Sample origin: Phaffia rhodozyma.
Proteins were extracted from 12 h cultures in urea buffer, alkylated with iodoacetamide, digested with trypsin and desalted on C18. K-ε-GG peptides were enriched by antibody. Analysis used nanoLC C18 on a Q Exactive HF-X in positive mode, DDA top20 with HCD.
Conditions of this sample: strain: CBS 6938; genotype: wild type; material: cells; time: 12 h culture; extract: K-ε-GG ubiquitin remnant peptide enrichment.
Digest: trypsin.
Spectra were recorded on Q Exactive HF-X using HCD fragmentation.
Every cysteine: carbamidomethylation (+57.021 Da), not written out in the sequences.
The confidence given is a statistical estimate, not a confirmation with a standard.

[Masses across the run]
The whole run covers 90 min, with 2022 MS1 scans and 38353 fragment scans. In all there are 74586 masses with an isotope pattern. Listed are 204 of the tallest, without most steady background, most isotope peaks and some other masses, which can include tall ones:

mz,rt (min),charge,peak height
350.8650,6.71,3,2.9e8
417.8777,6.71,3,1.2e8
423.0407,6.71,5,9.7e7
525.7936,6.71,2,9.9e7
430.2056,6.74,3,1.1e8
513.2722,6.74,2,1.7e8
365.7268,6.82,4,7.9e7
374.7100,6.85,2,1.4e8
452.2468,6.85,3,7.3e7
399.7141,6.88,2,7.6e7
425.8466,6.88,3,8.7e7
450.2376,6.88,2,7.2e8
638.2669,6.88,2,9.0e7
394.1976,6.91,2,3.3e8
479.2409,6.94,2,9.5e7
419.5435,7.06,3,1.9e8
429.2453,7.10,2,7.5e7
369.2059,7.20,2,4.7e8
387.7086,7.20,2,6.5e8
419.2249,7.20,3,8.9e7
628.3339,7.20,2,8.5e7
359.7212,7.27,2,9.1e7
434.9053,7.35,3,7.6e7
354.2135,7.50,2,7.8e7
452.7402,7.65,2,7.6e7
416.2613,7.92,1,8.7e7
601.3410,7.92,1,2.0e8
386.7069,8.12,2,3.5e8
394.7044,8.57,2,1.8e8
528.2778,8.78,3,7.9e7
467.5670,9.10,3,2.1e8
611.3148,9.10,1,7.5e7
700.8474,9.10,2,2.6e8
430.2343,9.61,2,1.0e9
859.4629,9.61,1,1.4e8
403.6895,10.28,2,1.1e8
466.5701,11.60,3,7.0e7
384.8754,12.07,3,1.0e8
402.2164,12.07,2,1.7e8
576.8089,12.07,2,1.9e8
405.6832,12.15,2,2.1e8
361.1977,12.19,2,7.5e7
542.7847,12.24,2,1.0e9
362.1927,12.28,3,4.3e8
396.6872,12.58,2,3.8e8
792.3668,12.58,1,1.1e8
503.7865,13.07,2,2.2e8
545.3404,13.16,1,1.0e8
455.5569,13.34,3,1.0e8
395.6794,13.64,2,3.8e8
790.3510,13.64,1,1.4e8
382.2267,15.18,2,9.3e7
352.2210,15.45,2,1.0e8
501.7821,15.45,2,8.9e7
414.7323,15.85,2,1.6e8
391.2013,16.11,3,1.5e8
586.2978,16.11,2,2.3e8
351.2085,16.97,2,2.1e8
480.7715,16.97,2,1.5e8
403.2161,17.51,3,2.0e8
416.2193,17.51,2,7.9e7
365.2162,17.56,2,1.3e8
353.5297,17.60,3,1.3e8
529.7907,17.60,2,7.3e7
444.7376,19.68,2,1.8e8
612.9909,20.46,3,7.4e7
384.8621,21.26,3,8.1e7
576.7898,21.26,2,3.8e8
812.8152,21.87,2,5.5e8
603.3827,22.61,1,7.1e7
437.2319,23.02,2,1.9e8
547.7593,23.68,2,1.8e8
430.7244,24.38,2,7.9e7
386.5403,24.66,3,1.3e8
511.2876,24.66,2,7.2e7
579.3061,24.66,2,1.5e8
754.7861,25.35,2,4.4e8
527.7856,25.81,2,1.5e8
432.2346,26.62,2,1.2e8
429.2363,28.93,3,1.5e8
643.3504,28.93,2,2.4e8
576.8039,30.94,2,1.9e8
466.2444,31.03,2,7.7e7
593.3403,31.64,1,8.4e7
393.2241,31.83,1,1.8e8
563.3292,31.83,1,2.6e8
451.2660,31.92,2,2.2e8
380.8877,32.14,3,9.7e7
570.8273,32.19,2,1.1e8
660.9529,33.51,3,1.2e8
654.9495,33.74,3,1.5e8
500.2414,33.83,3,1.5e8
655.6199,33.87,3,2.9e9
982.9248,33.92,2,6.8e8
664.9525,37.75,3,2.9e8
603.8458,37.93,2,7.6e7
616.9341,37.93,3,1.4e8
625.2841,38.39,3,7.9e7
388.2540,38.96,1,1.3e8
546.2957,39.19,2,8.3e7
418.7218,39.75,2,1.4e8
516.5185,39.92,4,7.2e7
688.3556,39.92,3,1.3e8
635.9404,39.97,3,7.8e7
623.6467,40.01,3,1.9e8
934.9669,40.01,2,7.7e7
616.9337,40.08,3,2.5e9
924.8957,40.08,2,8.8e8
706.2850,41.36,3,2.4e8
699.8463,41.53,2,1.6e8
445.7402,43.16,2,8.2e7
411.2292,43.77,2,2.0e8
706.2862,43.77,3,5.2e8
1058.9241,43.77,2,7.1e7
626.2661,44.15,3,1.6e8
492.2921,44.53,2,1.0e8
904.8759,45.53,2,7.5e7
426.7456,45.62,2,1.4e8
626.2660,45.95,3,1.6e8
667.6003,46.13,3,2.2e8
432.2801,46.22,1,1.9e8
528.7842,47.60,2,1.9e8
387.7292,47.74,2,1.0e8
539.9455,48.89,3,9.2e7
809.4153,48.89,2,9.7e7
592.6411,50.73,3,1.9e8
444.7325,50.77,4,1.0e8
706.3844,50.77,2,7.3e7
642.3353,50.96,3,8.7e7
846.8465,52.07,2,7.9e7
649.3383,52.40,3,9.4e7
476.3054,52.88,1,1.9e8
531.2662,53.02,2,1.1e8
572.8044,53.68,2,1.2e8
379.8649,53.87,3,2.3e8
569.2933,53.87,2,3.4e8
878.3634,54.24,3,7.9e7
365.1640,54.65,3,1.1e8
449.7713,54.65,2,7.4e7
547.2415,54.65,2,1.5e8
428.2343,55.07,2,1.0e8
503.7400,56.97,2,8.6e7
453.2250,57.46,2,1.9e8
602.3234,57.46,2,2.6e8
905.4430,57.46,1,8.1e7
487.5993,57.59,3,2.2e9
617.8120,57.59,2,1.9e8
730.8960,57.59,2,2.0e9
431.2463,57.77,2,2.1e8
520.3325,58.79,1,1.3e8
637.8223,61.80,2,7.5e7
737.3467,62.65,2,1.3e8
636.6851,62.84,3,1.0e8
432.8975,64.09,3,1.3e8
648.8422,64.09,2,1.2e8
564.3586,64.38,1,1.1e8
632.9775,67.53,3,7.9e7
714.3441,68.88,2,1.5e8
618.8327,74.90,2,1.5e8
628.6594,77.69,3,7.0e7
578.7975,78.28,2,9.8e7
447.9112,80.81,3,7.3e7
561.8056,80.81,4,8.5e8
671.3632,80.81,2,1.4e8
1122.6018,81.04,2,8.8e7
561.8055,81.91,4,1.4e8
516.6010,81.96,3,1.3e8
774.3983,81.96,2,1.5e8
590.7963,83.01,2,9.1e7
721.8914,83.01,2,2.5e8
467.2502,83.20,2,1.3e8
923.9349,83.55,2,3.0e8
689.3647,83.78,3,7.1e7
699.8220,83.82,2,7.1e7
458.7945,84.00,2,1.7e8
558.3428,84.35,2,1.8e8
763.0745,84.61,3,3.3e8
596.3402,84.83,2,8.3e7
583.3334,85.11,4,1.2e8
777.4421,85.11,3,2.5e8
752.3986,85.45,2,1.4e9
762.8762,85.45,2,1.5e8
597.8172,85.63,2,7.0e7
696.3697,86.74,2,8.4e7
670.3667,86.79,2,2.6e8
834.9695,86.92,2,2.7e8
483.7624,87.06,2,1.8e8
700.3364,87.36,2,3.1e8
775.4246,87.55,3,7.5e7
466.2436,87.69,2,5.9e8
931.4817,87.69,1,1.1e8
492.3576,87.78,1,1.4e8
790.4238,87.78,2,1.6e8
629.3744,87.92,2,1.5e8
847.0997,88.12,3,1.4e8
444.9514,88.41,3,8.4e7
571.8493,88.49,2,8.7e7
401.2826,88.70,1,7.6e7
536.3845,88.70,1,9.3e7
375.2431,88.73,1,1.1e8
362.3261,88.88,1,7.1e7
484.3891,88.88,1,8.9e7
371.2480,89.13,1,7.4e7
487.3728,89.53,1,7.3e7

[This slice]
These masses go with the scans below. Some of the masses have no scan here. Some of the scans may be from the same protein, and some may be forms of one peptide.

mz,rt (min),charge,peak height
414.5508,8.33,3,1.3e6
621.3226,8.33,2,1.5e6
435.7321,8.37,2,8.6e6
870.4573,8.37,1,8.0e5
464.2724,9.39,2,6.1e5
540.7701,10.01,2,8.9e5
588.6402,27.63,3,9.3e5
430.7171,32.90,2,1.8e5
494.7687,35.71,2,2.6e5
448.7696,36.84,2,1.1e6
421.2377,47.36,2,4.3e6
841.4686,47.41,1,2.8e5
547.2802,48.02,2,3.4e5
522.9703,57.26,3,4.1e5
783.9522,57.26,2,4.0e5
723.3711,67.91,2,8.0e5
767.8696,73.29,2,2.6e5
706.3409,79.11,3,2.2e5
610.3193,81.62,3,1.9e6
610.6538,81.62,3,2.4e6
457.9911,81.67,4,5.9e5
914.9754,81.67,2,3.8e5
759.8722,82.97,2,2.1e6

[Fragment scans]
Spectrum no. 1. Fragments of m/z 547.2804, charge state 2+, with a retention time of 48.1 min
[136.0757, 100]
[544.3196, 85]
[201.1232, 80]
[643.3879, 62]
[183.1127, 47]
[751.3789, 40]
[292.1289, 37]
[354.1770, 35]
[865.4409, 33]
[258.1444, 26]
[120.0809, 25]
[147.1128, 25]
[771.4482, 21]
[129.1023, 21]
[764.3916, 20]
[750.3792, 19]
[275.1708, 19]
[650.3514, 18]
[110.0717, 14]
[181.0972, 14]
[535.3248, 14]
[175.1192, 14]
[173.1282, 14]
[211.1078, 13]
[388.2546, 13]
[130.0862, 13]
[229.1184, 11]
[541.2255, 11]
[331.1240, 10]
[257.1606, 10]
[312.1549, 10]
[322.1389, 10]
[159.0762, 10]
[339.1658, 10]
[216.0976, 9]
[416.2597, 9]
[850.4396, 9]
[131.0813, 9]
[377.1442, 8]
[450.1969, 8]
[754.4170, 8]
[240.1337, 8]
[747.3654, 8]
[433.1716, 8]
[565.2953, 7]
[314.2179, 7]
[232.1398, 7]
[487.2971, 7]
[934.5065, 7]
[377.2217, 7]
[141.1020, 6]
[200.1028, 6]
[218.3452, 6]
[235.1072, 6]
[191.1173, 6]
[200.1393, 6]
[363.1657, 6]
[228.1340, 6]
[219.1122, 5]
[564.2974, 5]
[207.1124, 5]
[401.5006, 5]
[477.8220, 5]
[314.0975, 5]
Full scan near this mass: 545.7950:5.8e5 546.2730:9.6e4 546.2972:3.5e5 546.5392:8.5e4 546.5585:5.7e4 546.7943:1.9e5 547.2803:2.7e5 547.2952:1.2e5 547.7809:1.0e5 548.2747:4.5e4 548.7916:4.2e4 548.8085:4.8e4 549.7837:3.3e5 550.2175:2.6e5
Peaks accounted for:
  147.1128 y(1)
  275.1708 y(2)
  388.2546 y(3)
  535.3248 y(4)
  650.3514 y(5)
  764.3916 y(6)
  865.4409 y(7)
  229.1184 b(2)
  129.1023 y(1)-H2O
  130.0862 y(1)-NH3
  257.1606 y(2)-H2O
  258.1444 y(2)-NH3
  747.3654 y(6)-NH3
  211.1078 b(2)-H2O
  312.1549 b(3)-H2O
  541.2255 b(5)-H2O
  201.1232 a(2)
  331.1240 int TND
  377.1442 int NDF
  120.0809 immonium F
Leading candidate: EVTNDFLQK, firm, 99%
Protein: Heat shock protein (A0A0F7SR66, Phaffia rhodozyma)

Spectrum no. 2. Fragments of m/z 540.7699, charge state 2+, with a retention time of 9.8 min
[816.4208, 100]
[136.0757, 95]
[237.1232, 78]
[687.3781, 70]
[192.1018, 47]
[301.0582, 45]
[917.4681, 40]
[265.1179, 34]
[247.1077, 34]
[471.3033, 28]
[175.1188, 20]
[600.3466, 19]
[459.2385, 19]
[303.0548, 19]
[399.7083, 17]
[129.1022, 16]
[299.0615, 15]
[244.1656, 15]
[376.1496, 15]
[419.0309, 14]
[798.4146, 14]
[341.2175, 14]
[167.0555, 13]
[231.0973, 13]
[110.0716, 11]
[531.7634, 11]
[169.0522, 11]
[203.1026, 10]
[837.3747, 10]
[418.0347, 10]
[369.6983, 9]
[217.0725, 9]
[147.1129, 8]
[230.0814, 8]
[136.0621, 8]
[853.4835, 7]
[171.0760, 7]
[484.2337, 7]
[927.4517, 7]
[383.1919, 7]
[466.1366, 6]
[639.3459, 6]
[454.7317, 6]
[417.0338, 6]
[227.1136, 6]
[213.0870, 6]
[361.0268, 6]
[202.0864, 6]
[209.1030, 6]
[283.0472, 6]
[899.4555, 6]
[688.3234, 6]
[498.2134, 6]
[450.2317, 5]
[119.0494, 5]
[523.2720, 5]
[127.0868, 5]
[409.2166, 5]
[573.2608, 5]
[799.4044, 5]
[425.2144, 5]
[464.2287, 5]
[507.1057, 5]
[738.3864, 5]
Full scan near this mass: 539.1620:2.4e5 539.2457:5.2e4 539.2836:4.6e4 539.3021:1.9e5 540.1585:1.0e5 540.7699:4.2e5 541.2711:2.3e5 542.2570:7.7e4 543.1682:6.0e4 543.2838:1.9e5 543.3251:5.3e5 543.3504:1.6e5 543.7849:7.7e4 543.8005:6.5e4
Peaks accounted for:
  147.1129 y(1)
  244.1656 y(2)
  471.3033 y(4)
  600.3466 y(5)
  687.3781 y(6)
  816.4208 y(7)
  917.4681 y(8)
  459.2385 y(8)++
  265.1179 b(2)
  837.3747 b(7)
  129.1022 y(1)-H2O
  798.4146 y(7)-H2O
  399.7083 y(7)-H2O++
  899.4555 y(8)-H2O
  450.2317 y(8)-H2O++
  247.1077 b(2)-H2O
  376.1496 b(3)-H2O
  237.1232 a(2)
  531.7634 prec-H2O++
  203.1026 int TE-CO
  213.0870 int TE-H2O
  231.0973 int TE
  136.0757 immonium Y
Leading candidate: YTESEARPK, firm, 99%
Protein: Heat shock protein (A0A0F7SR66, Phaffia rhodozyma)

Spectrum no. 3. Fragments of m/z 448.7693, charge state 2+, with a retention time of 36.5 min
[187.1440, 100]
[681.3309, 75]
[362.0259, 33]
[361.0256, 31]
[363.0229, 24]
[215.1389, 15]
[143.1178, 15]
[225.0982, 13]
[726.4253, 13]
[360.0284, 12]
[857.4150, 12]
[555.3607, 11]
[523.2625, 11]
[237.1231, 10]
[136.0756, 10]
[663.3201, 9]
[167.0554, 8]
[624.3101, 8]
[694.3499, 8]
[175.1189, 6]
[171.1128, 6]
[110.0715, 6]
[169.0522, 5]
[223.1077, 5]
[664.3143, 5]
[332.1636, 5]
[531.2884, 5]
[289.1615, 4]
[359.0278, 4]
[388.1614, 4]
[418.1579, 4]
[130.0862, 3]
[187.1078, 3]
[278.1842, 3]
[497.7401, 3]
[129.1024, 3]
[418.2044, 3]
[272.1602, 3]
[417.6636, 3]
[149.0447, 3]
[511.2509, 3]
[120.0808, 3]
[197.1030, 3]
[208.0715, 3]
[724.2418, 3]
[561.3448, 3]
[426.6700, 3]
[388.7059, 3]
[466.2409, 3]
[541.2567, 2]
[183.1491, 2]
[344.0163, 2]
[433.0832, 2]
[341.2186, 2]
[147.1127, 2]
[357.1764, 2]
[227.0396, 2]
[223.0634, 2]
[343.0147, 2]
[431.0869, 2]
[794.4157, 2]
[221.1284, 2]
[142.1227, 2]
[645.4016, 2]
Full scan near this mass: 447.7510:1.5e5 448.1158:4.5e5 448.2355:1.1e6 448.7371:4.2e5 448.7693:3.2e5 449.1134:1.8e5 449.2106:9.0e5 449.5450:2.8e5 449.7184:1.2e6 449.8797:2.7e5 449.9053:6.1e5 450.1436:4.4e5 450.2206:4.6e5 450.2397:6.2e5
Peaks accounted for:
  175.1189 y(1)
  555.3607 y(5)
  278.1842 y(5)++
  726.4253 y(7)
  171.1128 b(2)
  143.1178 a(2)
Leading candidate: AVGNPVALR, good, 90%
Protein: Heat shock protein (A0A0F7SR66, Phaffia rhodozyma)

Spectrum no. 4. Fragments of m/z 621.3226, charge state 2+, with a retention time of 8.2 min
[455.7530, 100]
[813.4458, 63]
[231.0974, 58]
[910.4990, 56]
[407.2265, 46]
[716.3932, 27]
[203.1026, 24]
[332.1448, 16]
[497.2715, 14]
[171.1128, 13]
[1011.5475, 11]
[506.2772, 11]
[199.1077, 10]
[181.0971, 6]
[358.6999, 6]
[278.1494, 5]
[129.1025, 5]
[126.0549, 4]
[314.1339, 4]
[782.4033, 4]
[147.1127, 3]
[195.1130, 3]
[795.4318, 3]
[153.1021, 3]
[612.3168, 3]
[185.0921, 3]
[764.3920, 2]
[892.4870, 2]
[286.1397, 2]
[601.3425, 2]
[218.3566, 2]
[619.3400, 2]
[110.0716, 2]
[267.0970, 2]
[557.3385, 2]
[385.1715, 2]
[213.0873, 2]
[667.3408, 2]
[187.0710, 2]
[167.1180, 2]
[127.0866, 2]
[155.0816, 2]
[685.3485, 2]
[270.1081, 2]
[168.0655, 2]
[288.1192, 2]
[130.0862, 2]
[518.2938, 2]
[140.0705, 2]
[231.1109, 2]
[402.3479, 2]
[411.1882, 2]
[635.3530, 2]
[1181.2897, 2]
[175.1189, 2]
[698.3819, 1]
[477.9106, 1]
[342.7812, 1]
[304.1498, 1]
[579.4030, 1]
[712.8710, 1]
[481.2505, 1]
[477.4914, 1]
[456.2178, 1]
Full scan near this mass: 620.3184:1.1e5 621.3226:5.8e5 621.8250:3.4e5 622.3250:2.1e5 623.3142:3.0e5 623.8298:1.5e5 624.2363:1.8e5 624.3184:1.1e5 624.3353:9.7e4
Peaks accounted for:
  147.1127 y(1)
  518.2938 y(3)
  619.3400 y(4)
  716.3932 y(5)
  358.6999 y(5)++
  813.4458 y(6)
  407.2265 y(6)++
  910.4990 y(7)
  455.7530 y(7)++
  1011.5475 y(8)
  506.2772 y(8)++
  231.0974 b(2)
  332.1448 b(3)
  129.1025 y(1)-H2O
  130.0862 y(1)-NH3
  698.3819 y(5)-H2O
  795.4318 y(6)-H2O
  892.4870 y(7)-H2O
  497.2715 y(8)-H2O++
  213.0873 b(2)-H2O
  314.1339 b(3)-H2O
  411.1882 b(4)-H2O
  203.1026 a(2)
  304.1498 a(3)
  612.3168 prec-H2O++
  167.1180 int PP-CO
  171.1128 int TP-CO
  181.0971 int TP-H2O
  195.1130 int PP
  199.1077 int TP
  635.3530 int PPPTK(gg)
  667.3408 int PPTK(gg)E
  764.3920 int PPPTK(gg)E
Leading candidate: TETPPPTK(gg)EK, firm, 99%
Protein: Heat shock protein (A0A0F7SR66, Phaffia rhodozyma)

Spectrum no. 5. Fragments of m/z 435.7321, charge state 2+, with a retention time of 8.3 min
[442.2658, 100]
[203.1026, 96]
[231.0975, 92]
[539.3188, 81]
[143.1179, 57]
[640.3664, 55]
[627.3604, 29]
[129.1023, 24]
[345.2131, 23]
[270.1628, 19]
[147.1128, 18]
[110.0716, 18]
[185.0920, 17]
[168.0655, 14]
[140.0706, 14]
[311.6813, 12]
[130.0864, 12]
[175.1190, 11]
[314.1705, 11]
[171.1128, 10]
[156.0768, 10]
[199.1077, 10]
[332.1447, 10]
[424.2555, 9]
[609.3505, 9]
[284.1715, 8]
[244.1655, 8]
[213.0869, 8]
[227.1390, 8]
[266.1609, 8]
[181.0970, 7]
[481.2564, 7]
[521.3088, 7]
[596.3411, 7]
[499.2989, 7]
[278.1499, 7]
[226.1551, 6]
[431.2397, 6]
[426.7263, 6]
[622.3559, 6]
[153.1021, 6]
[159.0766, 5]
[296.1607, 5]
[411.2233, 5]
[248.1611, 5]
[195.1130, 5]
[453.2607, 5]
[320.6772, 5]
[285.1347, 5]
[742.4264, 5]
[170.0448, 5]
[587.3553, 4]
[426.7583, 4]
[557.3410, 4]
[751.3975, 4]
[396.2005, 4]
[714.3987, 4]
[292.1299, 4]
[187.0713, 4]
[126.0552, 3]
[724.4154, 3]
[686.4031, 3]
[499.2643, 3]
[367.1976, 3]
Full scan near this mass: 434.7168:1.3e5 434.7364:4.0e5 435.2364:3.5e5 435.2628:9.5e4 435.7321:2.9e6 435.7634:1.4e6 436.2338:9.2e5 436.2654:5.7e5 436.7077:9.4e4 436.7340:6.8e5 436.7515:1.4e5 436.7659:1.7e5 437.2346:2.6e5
Relative to scan 4, this peptide measures about 371.18 Da lighter. The peaks in common include that scan's b(2), b(3) and y(1). Shifted by that mass, divided by the ion's charge: that scan's y(4) to 248.1611 (y(2) here), y(5) to 345.2131 (y(3) here), y(6) to 442.2658 (y(4) here), y(7) to 539.3188 (y(5) here), y(7)++ to 270.1628 (y(5)++ here).
Peaks accounted for:
  147.1128 y(1)
  248.1611 y(2)
  345.2131 y(3)
  442.2658 y(4)
  539.3188 y(5)
  270.1628 y(5)++
  640.3664 y(6)
  231.0975 b(2)
  332.1447 b(3)
  129.1023 y(1)-H2O
  130.0864 y(1)-NH3
  424.2555 y(4)-H2O
  521.3088 y(5)-H2O
  622.3559 y(6)-H2O
  311.6813 y(6)-H2O++
  751.3975 y(7)-H2O
  213.0869 b(2)-H2O
  203.1026 a(2)
  426.7263 prec-H2O++
  171.1128 int TP-CO
  181.0970 int TP-H2O
  195.1130 int PP
  199.1077 int TP
  278.1499 int TPP-H2O
  296.1607 int TPP
Leading candidate: TETPPPTK, firm, 99%
Protein: Heat shock protein (A0A0F7SR66, Phaffia rhodozyma)

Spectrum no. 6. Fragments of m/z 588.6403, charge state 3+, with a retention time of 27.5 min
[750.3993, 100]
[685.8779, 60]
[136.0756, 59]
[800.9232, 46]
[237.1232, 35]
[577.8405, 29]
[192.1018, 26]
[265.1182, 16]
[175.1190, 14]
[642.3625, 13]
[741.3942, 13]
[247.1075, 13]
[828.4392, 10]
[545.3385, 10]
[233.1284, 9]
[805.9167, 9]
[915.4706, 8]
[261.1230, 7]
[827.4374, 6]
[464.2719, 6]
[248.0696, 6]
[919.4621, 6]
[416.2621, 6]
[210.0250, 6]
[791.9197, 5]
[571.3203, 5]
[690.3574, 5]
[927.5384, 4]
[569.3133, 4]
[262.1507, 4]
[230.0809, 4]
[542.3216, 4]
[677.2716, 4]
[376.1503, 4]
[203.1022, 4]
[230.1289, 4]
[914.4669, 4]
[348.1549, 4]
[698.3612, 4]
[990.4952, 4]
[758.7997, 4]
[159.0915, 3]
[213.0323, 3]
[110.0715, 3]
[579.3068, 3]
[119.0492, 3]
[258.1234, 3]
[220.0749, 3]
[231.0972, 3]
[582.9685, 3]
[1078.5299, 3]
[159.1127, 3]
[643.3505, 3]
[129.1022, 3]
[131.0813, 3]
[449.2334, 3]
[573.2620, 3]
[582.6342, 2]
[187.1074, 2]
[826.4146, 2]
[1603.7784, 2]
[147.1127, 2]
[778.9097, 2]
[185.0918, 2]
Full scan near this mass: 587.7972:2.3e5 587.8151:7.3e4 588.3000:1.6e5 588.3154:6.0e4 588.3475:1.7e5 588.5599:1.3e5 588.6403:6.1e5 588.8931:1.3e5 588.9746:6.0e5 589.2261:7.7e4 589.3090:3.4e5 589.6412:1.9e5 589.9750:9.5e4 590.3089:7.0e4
Against scan 2, the neutral mass is about 683.37 Da heavier. Shared peaks include that scan's b(2). Moved by the same mass, divided by the ion's charge: scan 2's y(2) to 927.5384 (y(8) here), y(8)++ to 800.9232 (y(14)++ here).
Peaks accounted for:
  175.1190 y(1)
  927.5384 y(8)
  464.2719 y(8)++
  542.3216 y(9)++
  577.8405 y(10)++
  642.3625 y(11)++
  685.8779 y(12)++
  750.3993 y(13)++
  800.9232 y(14)++
  265.1182 b(2)
  571.3203 y(6)-NH3
  741.3942 y(13)-H2O++
  791.9197 y(14)-H2O++
  247.1075 b(2)-H2O
  376.1503 b(3)-H2O
  237.1232 a(2)
  582.6342 prec-H2O+++
  582.9685 prec-NH3+++
  203.1022 int TE-CO
  231.0972 int TE
  136.0756 immonium Y
Leading candidate: YTESEARPK(gg)AASALR, firm, 99%
Protein: Heat shock protein (A0A0F7SR66, Phaffia rhodozyma)

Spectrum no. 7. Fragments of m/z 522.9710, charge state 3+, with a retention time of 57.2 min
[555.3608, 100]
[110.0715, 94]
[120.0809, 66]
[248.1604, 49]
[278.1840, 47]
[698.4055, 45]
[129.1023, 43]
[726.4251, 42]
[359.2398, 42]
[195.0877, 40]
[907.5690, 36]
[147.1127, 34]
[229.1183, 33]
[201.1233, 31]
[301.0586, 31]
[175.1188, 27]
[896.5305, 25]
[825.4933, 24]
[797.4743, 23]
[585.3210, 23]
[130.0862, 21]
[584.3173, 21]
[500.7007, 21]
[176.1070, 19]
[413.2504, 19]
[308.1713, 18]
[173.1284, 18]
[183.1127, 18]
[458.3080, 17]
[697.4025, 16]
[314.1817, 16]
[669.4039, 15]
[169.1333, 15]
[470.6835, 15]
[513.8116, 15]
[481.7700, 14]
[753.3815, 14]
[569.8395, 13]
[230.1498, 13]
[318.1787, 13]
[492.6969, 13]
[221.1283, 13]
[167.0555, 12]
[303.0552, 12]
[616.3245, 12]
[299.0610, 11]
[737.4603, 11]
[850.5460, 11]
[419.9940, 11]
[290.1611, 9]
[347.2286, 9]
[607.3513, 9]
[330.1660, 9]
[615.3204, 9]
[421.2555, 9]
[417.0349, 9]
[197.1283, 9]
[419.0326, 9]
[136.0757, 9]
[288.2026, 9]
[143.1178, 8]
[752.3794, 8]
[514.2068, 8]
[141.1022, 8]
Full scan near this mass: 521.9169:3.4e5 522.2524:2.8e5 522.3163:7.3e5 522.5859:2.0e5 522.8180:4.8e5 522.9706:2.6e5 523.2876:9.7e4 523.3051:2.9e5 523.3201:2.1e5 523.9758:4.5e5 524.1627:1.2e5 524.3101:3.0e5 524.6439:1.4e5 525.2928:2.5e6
Against scan 3, the neutral mass is about 670.37 Da heavier. The peaks in common include that scan's y(1), y(5), y(5)++ and y(7).
Peaks accounted for:
  175.1188 y(1)
  288.2026 y(2)
  359.2398 y(3)
  458.3080 y(4)
  555.3608 y(5)
  278.1840 y(5)++
  669.4039 y(6)
  726.4251 y(7)
  825.4933 y(8)
  413.2504 y(8)++
  896.5305 y(9)
  569.8395 y(10)++
  229.1183 b(2)
  330.1660 b(3)
  201.1233 a(2)
Leading candidate: LDTVK(gg)AVGNPVALR, firm, 99%
Protein: Heat shock protein (A0A0F7SR66, Phaffia rhodozyma)
Probable co-eluting peptide: HGIIYLVTK, charge 2, m/z 522.32; its peaks: y(1) 147.1127, b(2) 195.0877, y(2) 248.1604, b(3) 308.1713, y(3) 347.2286, b(4) 421.2555, b(5) 584.3173, b(6) 697.4025

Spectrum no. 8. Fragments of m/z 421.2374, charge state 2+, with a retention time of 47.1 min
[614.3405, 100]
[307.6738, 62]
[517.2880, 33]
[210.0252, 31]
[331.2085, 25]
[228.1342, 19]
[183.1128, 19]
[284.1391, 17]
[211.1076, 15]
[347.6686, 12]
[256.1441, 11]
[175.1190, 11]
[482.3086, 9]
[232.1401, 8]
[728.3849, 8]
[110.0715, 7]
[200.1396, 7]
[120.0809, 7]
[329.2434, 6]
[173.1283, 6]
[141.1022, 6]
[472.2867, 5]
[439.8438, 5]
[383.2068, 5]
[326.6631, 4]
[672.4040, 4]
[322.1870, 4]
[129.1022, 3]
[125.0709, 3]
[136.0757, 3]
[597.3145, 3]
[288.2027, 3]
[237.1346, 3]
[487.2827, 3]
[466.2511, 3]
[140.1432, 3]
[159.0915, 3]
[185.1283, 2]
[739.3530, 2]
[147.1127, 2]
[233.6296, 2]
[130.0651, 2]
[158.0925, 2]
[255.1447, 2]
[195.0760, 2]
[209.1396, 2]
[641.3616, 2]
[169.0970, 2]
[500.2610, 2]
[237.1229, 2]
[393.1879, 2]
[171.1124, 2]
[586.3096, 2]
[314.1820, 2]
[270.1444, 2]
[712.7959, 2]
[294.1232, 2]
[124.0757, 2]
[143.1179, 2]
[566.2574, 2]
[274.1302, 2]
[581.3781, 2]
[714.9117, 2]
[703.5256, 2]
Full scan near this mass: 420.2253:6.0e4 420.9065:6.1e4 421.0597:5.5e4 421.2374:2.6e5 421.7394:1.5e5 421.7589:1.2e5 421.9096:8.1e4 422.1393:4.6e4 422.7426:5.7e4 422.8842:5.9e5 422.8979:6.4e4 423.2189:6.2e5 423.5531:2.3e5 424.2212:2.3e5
Peaks accounted for:
  175.1190 y(1)
  232.1401 y(2)
  331.2085 y(3)
  517.2880 y(4)
  614.3405 y(5)
  307.6738 y(5)++
  728.3849 y(6)
  228.1342 b(2)
  158.0925 y(1)-NH3
  314.1820 y(3)-NH3
  500.2610 y(4)-NH3
  597.3145 y(5)-NH3
  211.1076 b(2)-NH3
  200.1396 a(2)
  256.1441 int PW-CO
  284.1391 int PW
  383.2068 int PWV
  159.0915 immonium W
Leading candidate: INPWVGR, firm, 99%
Protein: Heat shock protein (A0A0F7SR66, Phaffia rhodozyma)

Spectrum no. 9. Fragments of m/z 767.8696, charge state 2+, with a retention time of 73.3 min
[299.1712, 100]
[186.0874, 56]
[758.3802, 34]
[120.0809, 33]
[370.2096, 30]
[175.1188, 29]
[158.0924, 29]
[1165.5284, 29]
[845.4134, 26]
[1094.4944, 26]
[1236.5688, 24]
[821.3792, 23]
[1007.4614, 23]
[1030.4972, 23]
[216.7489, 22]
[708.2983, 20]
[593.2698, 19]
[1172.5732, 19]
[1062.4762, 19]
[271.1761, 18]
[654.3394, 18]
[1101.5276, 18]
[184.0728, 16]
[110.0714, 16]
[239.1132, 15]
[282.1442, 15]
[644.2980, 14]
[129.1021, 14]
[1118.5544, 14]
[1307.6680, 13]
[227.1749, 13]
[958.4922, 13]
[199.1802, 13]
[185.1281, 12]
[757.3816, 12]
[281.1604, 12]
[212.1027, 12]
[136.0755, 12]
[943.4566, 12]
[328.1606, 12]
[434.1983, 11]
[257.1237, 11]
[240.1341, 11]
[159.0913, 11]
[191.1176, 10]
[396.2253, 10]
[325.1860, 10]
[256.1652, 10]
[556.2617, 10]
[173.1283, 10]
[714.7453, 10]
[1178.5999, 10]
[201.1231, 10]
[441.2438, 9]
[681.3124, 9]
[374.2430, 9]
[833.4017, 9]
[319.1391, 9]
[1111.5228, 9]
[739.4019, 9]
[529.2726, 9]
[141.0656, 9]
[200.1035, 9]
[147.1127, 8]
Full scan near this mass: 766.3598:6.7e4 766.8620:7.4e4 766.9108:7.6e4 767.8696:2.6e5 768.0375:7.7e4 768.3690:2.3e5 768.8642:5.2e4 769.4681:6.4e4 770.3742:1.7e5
Peaks accounted for:
  147.1127 y(1)
  593.2698 y(5)
  708.2983 y(6)
  821.3792 y(7)
  1007.4614 y(8)
  1094.4944 y(9)
  1165.5284 y(10)
  1236.5688 y(11)
  186.0874 b(2)
  299.1712 b(3)
  370.2096 b(4)
  441.2438 b(5)
  129.1021 y(1)-H2O
  201.1231 y(2)-NH3
  529.2726 y(5)-CH4SO
  644.2980 y(6)-CH4SO
  757.3816 y(7)-CH4SO
  943.4566 y(8)-CH4SO
  1030.4972 y(9)-CH4SO
  1101.5276 y(10)-CH4SO
  1172.5732 y(11)-CH4SO
  281.1604 b(3)-H2O
  282.1442 b(3)-NH3
  158.0924 a(2)
  271.1761 a(3)
  185.1281 int AL
  256.1652 int ALA
  159.0913 immonium W
Leading candidate: NALAASWLDNNM(ox)AK, firm, 99%
Protein: Heat shock protein (A0A0F7SR66, Phaffia rhodozyma)
Probable co-eluting peptide: VCANHVITTDMTLSPNIGSDR, charge 3, m/z 767.70; its peaks: y(1) 175.1188, y(4) 434.1983, b(6) 681.3124, y(7) 758.3802, y(8) 845.4134, y(9) 958.4922, b(10) 1111.5228

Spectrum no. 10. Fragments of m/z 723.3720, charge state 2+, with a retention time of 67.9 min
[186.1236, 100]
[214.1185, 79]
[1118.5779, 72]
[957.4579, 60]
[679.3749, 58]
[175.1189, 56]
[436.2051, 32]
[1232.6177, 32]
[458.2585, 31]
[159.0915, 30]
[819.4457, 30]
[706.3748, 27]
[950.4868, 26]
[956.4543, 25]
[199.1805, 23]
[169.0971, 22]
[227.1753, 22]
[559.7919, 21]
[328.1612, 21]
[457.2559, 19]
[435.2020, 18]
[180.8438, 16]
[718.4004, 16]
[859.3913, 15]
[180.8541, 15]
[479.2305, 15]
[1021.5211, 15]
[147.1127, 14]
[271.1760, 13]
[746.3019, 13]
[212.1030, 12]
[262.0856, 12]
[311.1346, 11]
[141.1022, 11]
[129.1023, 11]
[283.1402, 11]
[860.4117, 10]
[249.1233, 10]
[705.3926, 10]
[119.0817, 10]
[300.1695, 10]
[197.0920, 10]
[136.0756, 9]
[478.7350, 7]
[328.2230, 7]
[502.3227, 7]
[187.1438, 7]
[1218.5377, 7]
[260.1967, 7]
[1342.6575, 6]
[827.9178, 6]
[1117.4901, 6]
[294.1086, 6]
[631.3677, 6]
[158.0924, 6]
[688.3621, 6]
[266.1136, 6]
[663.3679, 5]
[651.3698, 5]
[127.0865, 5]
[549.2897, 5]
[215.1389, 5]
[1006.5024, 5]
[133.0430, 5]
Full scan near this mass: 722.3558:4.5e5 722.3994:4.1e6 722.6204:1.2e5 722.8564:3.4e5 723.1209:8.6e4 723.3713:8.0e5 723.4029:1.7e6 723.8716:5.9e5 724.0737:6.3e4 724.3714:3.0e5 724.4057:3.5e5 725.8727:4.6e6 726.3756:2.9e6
Peaks accounted for:
  147.1127 y(1)
  260.1967 y(2)
  502.3227 y(4)
  631.3677 y(5)
  718.4004 y(6)
  819.4457 y(7)
  950.4868 y(8)
  1021.5211 y(9)
  1118.5779 y(10)
  559.7919 y(10)++
  1232.6177 y(11)
  214.1185 b(2)
  328.1612 b(3)
  129.1023 y(1)-H2O
  197.0920 b(2)-NH3
  311.1346 b(3)-NH3
  186.1236 a(2)
  300.1695 a(3)
  141.1022 int PA-CO
  169.0971 int PA
  199.1805 int IL-CO
  212.1030 int NP
  227.1753 int IL
  283.1402 int NPA
Leading candidate: NVNPAMTSEEILK, firm, 99%
Protein: Heat shock protein (A0A0F7SR66, Phaffia rhodozyma)

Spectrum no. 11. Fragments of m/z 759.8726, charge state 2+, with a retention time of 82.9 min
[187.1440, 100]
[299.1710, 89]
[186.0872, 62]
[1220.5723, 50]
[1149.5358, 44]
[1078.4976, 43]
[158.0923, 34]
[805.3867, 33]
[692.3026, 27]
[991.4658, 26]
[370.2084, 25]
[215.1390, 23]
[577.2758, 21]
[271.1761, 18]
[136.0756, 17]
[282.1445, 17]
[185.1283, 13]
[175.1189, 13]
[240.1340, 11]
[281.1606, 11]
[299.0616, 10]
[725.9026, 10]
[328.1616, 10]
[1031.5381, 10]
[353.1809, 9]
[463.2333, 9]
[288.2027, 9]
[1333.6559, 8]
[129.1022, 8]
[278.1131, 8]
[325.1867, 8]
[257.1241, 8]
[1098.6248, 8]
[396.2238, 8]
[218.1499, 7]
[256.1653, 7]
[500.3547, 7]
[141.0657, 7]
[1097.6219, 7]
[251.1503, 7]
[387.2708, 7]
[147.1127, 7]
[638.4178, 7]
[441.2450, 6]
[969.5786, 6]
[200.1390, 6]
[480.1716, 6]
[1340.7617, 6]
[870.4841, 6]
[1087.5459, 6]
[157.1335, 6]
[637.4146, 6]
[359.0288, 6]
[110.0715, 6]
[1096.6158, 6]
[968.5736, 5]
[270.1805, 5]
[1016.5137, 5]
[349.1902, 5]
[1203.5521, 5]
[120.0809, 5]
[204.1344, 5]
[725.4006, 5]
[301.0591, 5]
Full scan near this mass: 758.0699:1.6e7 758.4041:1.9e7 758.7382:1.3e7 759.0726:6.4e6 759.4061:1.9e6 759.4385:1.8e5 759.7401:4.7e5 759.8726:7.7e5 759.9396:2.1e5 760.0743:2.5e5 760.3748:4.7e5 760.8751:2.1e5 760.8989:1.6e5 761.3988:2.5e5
Relative to scan 9, this peptide measures about 15.99 Da lighter. The peaks in common include that scan's b(2), b(3), b(4), b(5) and y(1). Shifted by that mass: that scan's y(5) to 577.2758, y(6) to 692.3026, y(7) to 805.3867, y(8) to 991.4658, y(9) to 1078.4976.
Peaks accounted for:
  147.1127 y(1)
  218.1499 y(2)
  349.1902 y(3)
  463.2333 y(4)
  577.2758 y(5)
  692.3026 y(6)
  805.3867 y(7)
  991.4658 y(8)
  1078.4976 y(9)
  1149.5358 y(10)
  1220.5723 y(11)
  1333.6559 y(12)
  186.0872 b(2)
  299.1710 b(3)
  370.2084 b(4)
  441.2450 b(5)
  129.1022 y(1)-H2O
  200.1390 y(2)-H2O
  1203.5521 y(11)-NH3
  281.1606 b(3)-H2O
  282.1445 b(3)-NH3
  353.1809 b(4)-NH3
  158.0923 a(2)
  271.1761 a(3)
  157.1335 int AL-CO
  185.1283 int AL
  256.1653 int ALA
Leading candidate: NALAASWLDNNMAK, firm, 99%
Protein: Heat shock protein (A0A0F7SR66, Phaffia rhodozyma)

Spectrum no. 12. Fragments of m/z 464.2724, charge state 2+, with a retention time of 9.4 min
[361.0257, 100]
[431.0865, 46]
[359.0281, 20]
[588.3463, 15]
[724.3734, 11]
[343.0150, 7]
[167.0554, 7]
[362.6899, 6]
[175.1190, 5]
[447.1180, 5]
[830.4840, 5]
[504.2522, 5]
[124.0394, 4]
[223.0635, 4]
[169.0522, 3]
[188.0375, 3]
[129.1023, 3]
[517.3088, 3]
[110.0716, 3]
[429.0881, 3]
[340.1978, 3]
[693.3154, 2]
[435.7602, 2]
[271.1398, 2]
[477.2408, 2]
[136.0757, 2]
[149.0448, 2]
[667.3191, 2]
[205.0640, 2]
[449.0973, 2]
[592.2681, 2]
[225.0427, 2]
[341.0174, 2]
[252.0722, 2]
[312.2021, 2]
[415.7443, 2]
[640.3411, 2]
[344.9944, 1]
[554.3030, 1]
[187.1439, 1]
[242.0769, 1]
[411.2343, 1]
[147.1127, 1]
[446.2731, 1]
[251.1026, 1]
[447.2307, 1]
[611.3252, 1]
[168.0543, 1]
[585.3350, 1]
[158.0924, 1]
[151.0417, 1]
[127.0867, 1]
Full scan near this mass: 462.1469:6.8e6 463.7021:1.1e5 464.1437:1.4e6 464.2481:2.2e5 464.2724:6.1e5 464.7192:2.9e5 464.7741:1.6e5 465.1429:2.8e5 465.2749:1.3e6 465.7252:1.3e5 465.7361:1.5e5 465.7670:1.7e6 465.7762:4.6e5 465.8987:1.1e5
Peaks accounted for:
  175.1190 y(1)
  446.2731 y(4)
  517.3088 y(5)
  588.3463 y(6)
  830.4840 y(7)
  415.7443 y(7)++
  340.1978 b(2)
  411.2343 b(3)
  640.3411 b(6)
  158.0924 y(1)-NH3
  312.2021 a(2)
Leading candidate: PK(gg)AASALR, good, 90%
Protein: Heat shock protein (A0A0F7SR66, Phaffia rhodozyma)

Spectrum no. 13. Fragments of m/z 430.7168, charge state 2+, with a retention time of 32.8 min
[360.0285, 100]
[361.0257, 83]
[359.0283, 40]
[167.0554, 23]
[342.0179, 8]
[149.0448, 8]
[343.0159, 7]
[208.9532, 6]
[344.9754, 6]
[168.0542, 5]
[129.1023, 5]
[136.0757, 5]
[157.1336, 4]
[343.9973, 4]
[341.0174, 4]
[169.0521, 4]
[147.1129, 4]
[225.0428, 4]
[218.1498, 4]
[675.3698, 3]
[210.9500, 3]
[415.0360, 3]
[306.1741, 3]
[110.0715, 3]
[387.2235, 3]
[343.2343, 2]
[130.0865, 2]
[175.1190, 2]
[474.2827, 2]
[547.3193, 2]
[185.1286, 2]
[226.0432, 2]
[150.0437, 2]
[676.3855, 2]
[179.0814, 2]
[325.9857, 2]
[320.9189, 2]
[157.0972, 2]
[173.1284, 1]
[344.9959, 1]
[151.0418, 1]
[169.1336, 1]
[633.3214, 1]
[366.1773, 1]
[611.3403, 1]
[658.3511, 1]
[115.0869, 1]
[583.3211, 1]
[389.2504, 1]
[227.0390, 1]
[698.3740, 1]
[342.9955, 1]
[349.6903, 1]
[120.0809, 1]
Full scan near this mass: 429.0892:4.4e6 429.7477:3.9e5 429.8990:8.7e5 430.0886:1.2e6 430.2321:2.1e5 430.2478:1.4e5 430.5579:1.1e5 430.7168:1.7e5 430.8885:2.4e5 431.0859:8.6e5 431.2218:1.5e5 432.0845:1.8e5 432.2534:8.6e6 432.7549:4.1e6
Peaks accounted for:
  147.1129 y(1)
  218.1498 y(2)
  583.3211 y(5)
  129.1023 y(1)-H2O
  130.0865 y(1)-NH3
  179.0814 a(1)
  110.0715 immonium H
  136.0757 immonium Y
Leading candidate: (carb)-YAHIDAK, speculative, 30%
Protein: Heat shock protein (A0A0F7SR66, Phaffia rhodozyma), if the peptide is right

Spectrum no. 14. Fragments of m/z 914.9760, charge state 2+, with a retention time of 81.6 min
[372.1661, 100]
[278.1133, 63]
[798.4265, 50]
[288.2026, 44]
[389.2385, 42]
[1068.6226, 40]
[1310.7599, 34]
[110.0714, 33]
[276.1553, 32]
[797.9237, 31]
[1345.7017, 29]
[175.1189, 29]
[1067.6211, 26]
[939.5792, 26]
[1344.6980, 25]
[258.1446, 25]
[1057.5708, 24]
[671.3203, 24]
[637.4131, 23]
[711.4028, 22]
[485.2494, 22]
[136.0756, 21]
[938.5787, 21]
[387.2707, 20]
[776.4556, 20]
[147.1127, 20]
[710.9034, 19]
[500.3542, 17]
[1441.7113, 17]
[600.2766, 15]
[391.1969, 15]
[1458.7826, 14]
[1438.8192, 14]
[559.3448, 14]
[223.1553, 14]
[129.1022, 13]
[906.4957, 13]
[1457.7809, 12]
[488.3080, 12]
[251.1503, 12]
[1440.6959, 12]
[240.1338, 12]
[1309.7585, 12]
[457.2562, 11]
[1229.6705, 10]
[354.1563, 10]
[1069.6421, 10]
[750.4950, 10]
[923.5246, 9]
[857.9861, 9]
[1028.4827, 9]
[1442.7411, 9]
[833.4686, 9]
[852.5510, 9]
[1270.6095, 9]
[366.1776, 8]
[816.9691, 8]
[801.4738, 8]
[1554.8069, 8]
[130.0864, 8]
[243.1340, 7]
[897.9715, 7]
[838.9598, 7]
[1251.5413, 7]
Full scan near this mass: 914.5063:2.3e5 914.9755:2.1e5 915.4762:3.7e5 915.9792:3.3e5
Peaks accounted for:
  147.1127 y(1)
  276.1553 y(2)
  389.2385 y(3)
  488.3080 y(4)
  559.3448 y(5)
  801.4738 y(7)
  1229.6705 y(10)
  1344.6980 y(11)
  1457.7809 y(12)
  797.9237 y(13)++
  372.1661 b(3)
  485.2494 b(4)
  600.2766 b(5)
  671.3203 b(6)
  1028.4827 b(8)
  1270.6095 b(10)
  129.1022 y(1)-H2O
  130.0864 y(1)-NH3
  258.1446 y(2)-H2O
  354.1563 b(3)-H2O
  457.2562 a(4)
  366.1776 int HID
  110.0714 immonium H
  136.0756 immonium Y
  798.4265 y(13)++ M+1
  1345.7017 y(11) M+1
  1458.7826 y(12) M+1
Leading candidate: YAHIDAK(gg)DIEAVIEK, firm, 99%
Protein: Heat shock protein (A0A0F7SR66, Phaffia rhodozyma)

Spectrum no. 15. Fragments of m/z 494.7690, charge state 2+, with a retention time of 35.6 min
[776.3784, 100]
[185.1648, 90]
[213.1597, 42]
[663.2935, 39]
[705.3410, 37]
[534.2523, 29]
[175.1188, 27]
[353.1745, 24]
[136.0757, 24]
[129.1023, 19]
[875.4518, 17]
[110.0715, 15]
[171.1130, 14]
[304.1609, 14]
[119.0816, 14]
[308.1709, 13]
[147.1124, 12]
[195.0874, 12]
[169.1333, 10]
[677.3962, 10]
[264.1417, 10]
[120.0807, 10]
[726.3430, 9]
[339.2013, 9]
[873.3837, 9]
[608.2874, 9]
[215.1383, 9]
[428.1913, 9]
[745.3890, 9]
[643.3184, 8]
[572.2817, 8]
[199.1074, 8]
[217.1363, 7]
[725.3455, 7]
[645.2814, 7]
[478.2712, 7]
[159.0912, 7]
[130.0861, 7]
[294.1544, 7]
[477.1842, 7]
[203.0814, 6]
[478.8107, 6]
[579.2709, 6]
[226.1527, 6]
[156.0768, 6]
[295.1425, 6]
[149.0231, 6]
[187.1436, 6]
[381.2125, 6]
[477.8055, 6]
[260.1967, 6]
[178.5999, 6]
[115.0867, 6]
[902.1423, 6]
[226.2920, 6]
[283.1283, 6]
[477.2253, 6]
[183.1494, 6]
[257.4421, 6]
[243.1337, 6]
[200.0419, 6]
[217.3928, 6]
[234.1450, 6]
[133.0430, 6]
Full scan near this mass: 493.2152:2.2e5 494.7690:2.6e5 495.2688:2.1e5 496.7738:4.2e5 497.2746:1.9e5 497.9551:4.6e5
Peaks accounted for:
  175.1188 y(1)
  304.1609 y(2)
  534.2523 y(4)
  663.2935 y(5)
  776.3784 y(6)
  875.4518 y(7)
  213.1597 b(2)
  645.2814 y(5)-H2O
  185.1648 a(2)
  215.1383 int IE-CO
  243.1337 int IE
Leading candidate: LVIETEER, firm, 98%
Protein: Heat shock protein (A0A0F7SR66, Phaffia rhodozyma)

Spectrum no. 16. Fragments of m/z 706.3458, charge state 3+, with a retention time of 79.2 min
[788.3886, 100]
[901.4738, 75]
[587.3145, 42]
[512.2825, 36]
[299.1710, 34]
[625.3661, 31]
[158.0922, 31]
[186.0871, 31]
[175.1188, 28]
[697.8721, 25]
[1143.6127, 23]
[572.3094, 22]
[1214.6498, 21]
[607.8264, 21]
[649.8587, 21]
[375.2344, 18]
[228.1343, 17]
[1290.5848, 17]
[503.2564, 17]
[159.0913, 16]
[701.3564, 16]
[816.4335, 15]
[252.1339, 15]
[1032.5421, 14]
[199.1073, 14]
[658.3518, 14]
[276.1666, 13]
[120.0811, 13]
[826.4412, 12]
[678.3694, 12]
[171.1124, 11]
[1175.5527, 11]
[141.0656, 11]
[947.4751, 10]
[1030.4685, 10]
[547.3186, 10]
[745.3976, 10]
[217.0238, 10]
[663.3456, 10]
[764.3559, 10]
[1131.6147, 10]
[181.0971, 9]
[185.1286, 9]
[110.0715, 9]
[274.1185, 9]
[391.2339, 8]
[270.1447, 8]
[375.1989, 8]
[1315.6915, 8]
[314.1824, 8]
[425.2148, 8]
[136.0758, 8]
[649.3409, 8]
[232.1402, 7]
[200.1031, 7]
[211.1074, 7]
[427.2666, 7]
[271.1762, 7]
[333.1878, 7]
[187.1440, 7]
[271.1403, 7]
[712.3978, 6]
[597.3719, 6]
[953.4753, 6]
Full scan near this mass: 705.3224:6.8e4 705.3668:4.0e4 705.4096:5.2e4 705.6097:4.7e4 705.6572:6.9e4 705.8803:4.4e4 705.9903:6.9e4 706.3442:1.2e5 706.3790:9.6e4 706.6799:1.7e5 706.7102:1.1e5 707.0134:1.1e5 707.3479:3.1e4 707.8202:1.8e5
Relative to scan 11, this peptide measures about 598.28 Da heavier. Recurring here: scan 11's b(2) and b(3). Moved by the same mass: scan 11's y(1) to 745.3976 (y(5) here), y(2) to 816.4335 (y(6) here), y(3) to 947.4751 (y(7) here), y(5) to 1175.5527 (y(9) here), y(6) to 1290.5848 (y(10) here).
Peaks accounted for:
  175.1188 y(1)
  375.1989 y(3)
  503.2564 y(4)
  252.1339 y(4)++
  745.3976 y(5)
  816.4335 y(6)
  947.4751 y(7)
  1175.5527 y(9)
  1290.5848 y(10)
  186.0871 b(2)
  299.1710 b(3)
  158.0922 a(2)
  271.1762 a(3)
  159.0913 immonium W
Leading candidate: NALAASWLDNNMAK(gg)QAER, firm, 99%
Protein: Heat shock protein (A0A0F7SR66, Phaffia rhodozyma)

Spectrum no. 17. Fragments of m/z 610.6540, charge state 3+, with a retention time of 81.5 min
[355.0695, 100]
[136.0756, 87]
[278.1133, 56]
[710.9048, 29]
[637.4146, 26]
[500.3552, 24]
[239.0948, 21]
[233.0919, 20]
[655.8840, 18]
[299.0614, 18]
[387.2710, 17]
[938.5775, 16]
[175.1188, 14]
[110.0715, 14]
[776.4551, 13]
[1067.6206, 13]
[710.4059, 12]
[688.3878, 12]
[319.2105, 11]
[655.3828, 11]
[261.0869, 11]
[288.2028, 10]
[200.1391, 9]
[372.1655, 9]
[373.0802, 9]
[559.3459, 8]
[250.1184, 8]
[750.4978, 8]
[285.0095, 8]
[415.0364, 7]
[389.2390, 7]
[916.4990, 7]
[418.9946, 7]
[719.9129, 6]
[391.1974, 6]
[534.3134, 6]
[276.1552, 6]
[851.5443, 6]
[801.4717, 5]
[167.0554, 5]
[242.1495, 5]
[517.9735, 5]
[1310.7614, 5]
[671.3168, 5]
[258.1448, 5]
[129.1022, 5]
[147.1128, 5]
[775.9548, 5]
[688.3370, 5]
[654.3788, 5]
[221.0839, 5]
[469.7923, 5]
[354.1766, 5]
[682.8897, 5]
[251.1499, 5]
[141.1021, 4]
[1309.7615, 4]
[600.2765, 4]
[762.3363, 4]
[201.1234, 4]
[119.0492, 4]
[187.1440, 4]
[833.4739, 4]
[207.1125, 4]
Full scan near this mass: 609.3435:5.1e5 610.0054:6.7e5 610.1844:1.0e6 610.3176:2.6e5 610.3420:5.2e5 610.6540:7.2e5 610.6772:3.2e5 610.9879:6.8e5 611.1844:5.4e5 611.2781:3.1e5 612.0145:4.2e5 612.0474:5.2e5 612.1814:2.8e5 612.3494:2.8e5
Peaks accounted for:
  147.1128 y(1)
  276.1552 y(2)
  389.2390 y(3)
  559.3459 y(5)
  688.3878 y(6)
  801.4717 y(7)
  916.4990 y(8)
  372.1655 b(3)
  600.2765 b(5)
  671.3168 b(6)
  129.1022 y(1)-H2O
  258.1448 y(2)-H2O
  207.1125 a(2)
  110.0715 immonium H
  136.0756 immonium Y
Leading candidate: YAHIDAK(gg)DIEAVIEK with an M+1 precursor, firm, 99%
Protein: Heat shock protein (A0A0F7SR66, Phaffia rhodozyma)

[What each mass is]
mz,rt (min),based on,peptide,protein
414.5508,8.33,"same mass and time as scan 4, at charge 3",TETPPPTK(gg)EK,Heat shock protein (A0A0F7SR66)
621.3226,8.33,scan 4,TETPPPTK(gg)EK,Heat shock protein (A0A0F7SR66)
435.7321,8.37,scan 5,TETPPPTK,Heat shock protein (A0A0F7SR66)
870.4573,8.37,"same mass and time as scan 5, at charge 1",TETPPPTK,Heat shock protein (A0A0F7SR66)
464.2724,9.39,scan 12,PK(gg)AASALR,Heat shock protein (A0A0F7SR66)
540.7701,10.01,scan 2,YTESEARPK,Heat shock protein (A0A0F7SR66)
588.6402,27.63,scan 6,YTESEARPK(gg)AASALR,Heat shock protein (A0A0F7SR66)
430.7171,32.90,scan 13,(carb)-YAHIDAK (only a guess),"Heat shock protein (A0A0F7SR66), if the peptide is right"
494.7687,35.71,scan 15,LVIETEER,Heat shock protein (A0A0F7SR66)
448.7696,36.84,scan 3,AVGNPVALR,Heat shock protein (A0A0F7SR66)
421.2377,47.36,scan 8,INPWVGR,Heat shock protein (A0A0F7SR66)
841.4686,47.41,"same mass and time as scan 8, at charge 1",INPWVGR,Heat shock protein (A0A0F7SR66)
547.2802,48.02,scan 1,EVTNDFLQK,Heat shock protein (A0A0F7SR66)
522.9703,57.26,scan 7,LDTVK(gg)AVGNPVALR,Heat shock protein (A0A0F7SR66)
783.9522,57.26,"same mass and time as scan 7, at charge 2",LDTVK(gg)AVGNPVALR,Heat shock protein (A0A0F7SR66)
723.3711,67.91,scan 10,NVNPAMTSEEILK,Heat shock protein (A0A0F7SR66)
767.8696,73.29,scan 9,NALAASWLDNNM(ox)AK,Heat shock protein (A0A0F7SR66)
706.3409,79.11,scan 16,NALAASWLDNNMAK(gg)QAER,Heat shock protein (A0A0F7SR66)
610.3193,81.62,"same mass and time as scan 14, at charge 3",YAHIDAK(gg)DIEAVIEK,Heat shock protein (A0A0F7SR66)
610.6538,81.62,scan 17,YAHIDAK(gg)DIEAVIEK with an M+1 precursor,Heat shock protein (A0A0F7SR66)
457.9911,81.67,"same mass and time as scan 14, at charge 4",YAHIDAK(gg)DIEAVIEK,Heat shock protein (A0A0F7SR66)
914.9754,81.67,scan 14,YAHIDAK(gg)DIEAVIEK,Heat shock protein (A0A0F7SR66)
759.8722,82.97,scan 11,NALAASWLDNNMAK,Heat shock protein (A0A0F7SR66)

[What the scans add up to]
- Scans 1, 2, 3, 4, 5, 6, 7, 8, 9, 10, 11, 12, 14, 15, 16 and 17: 14 peptides of Heat shock protein (A0A0F7SR66, Phaffia rhodozyma). These scans cover residues 461-467, 578-585, 644-681, 689-721, 724-736 and 762-771 of its 789 residues. Scan 13 may belong here too.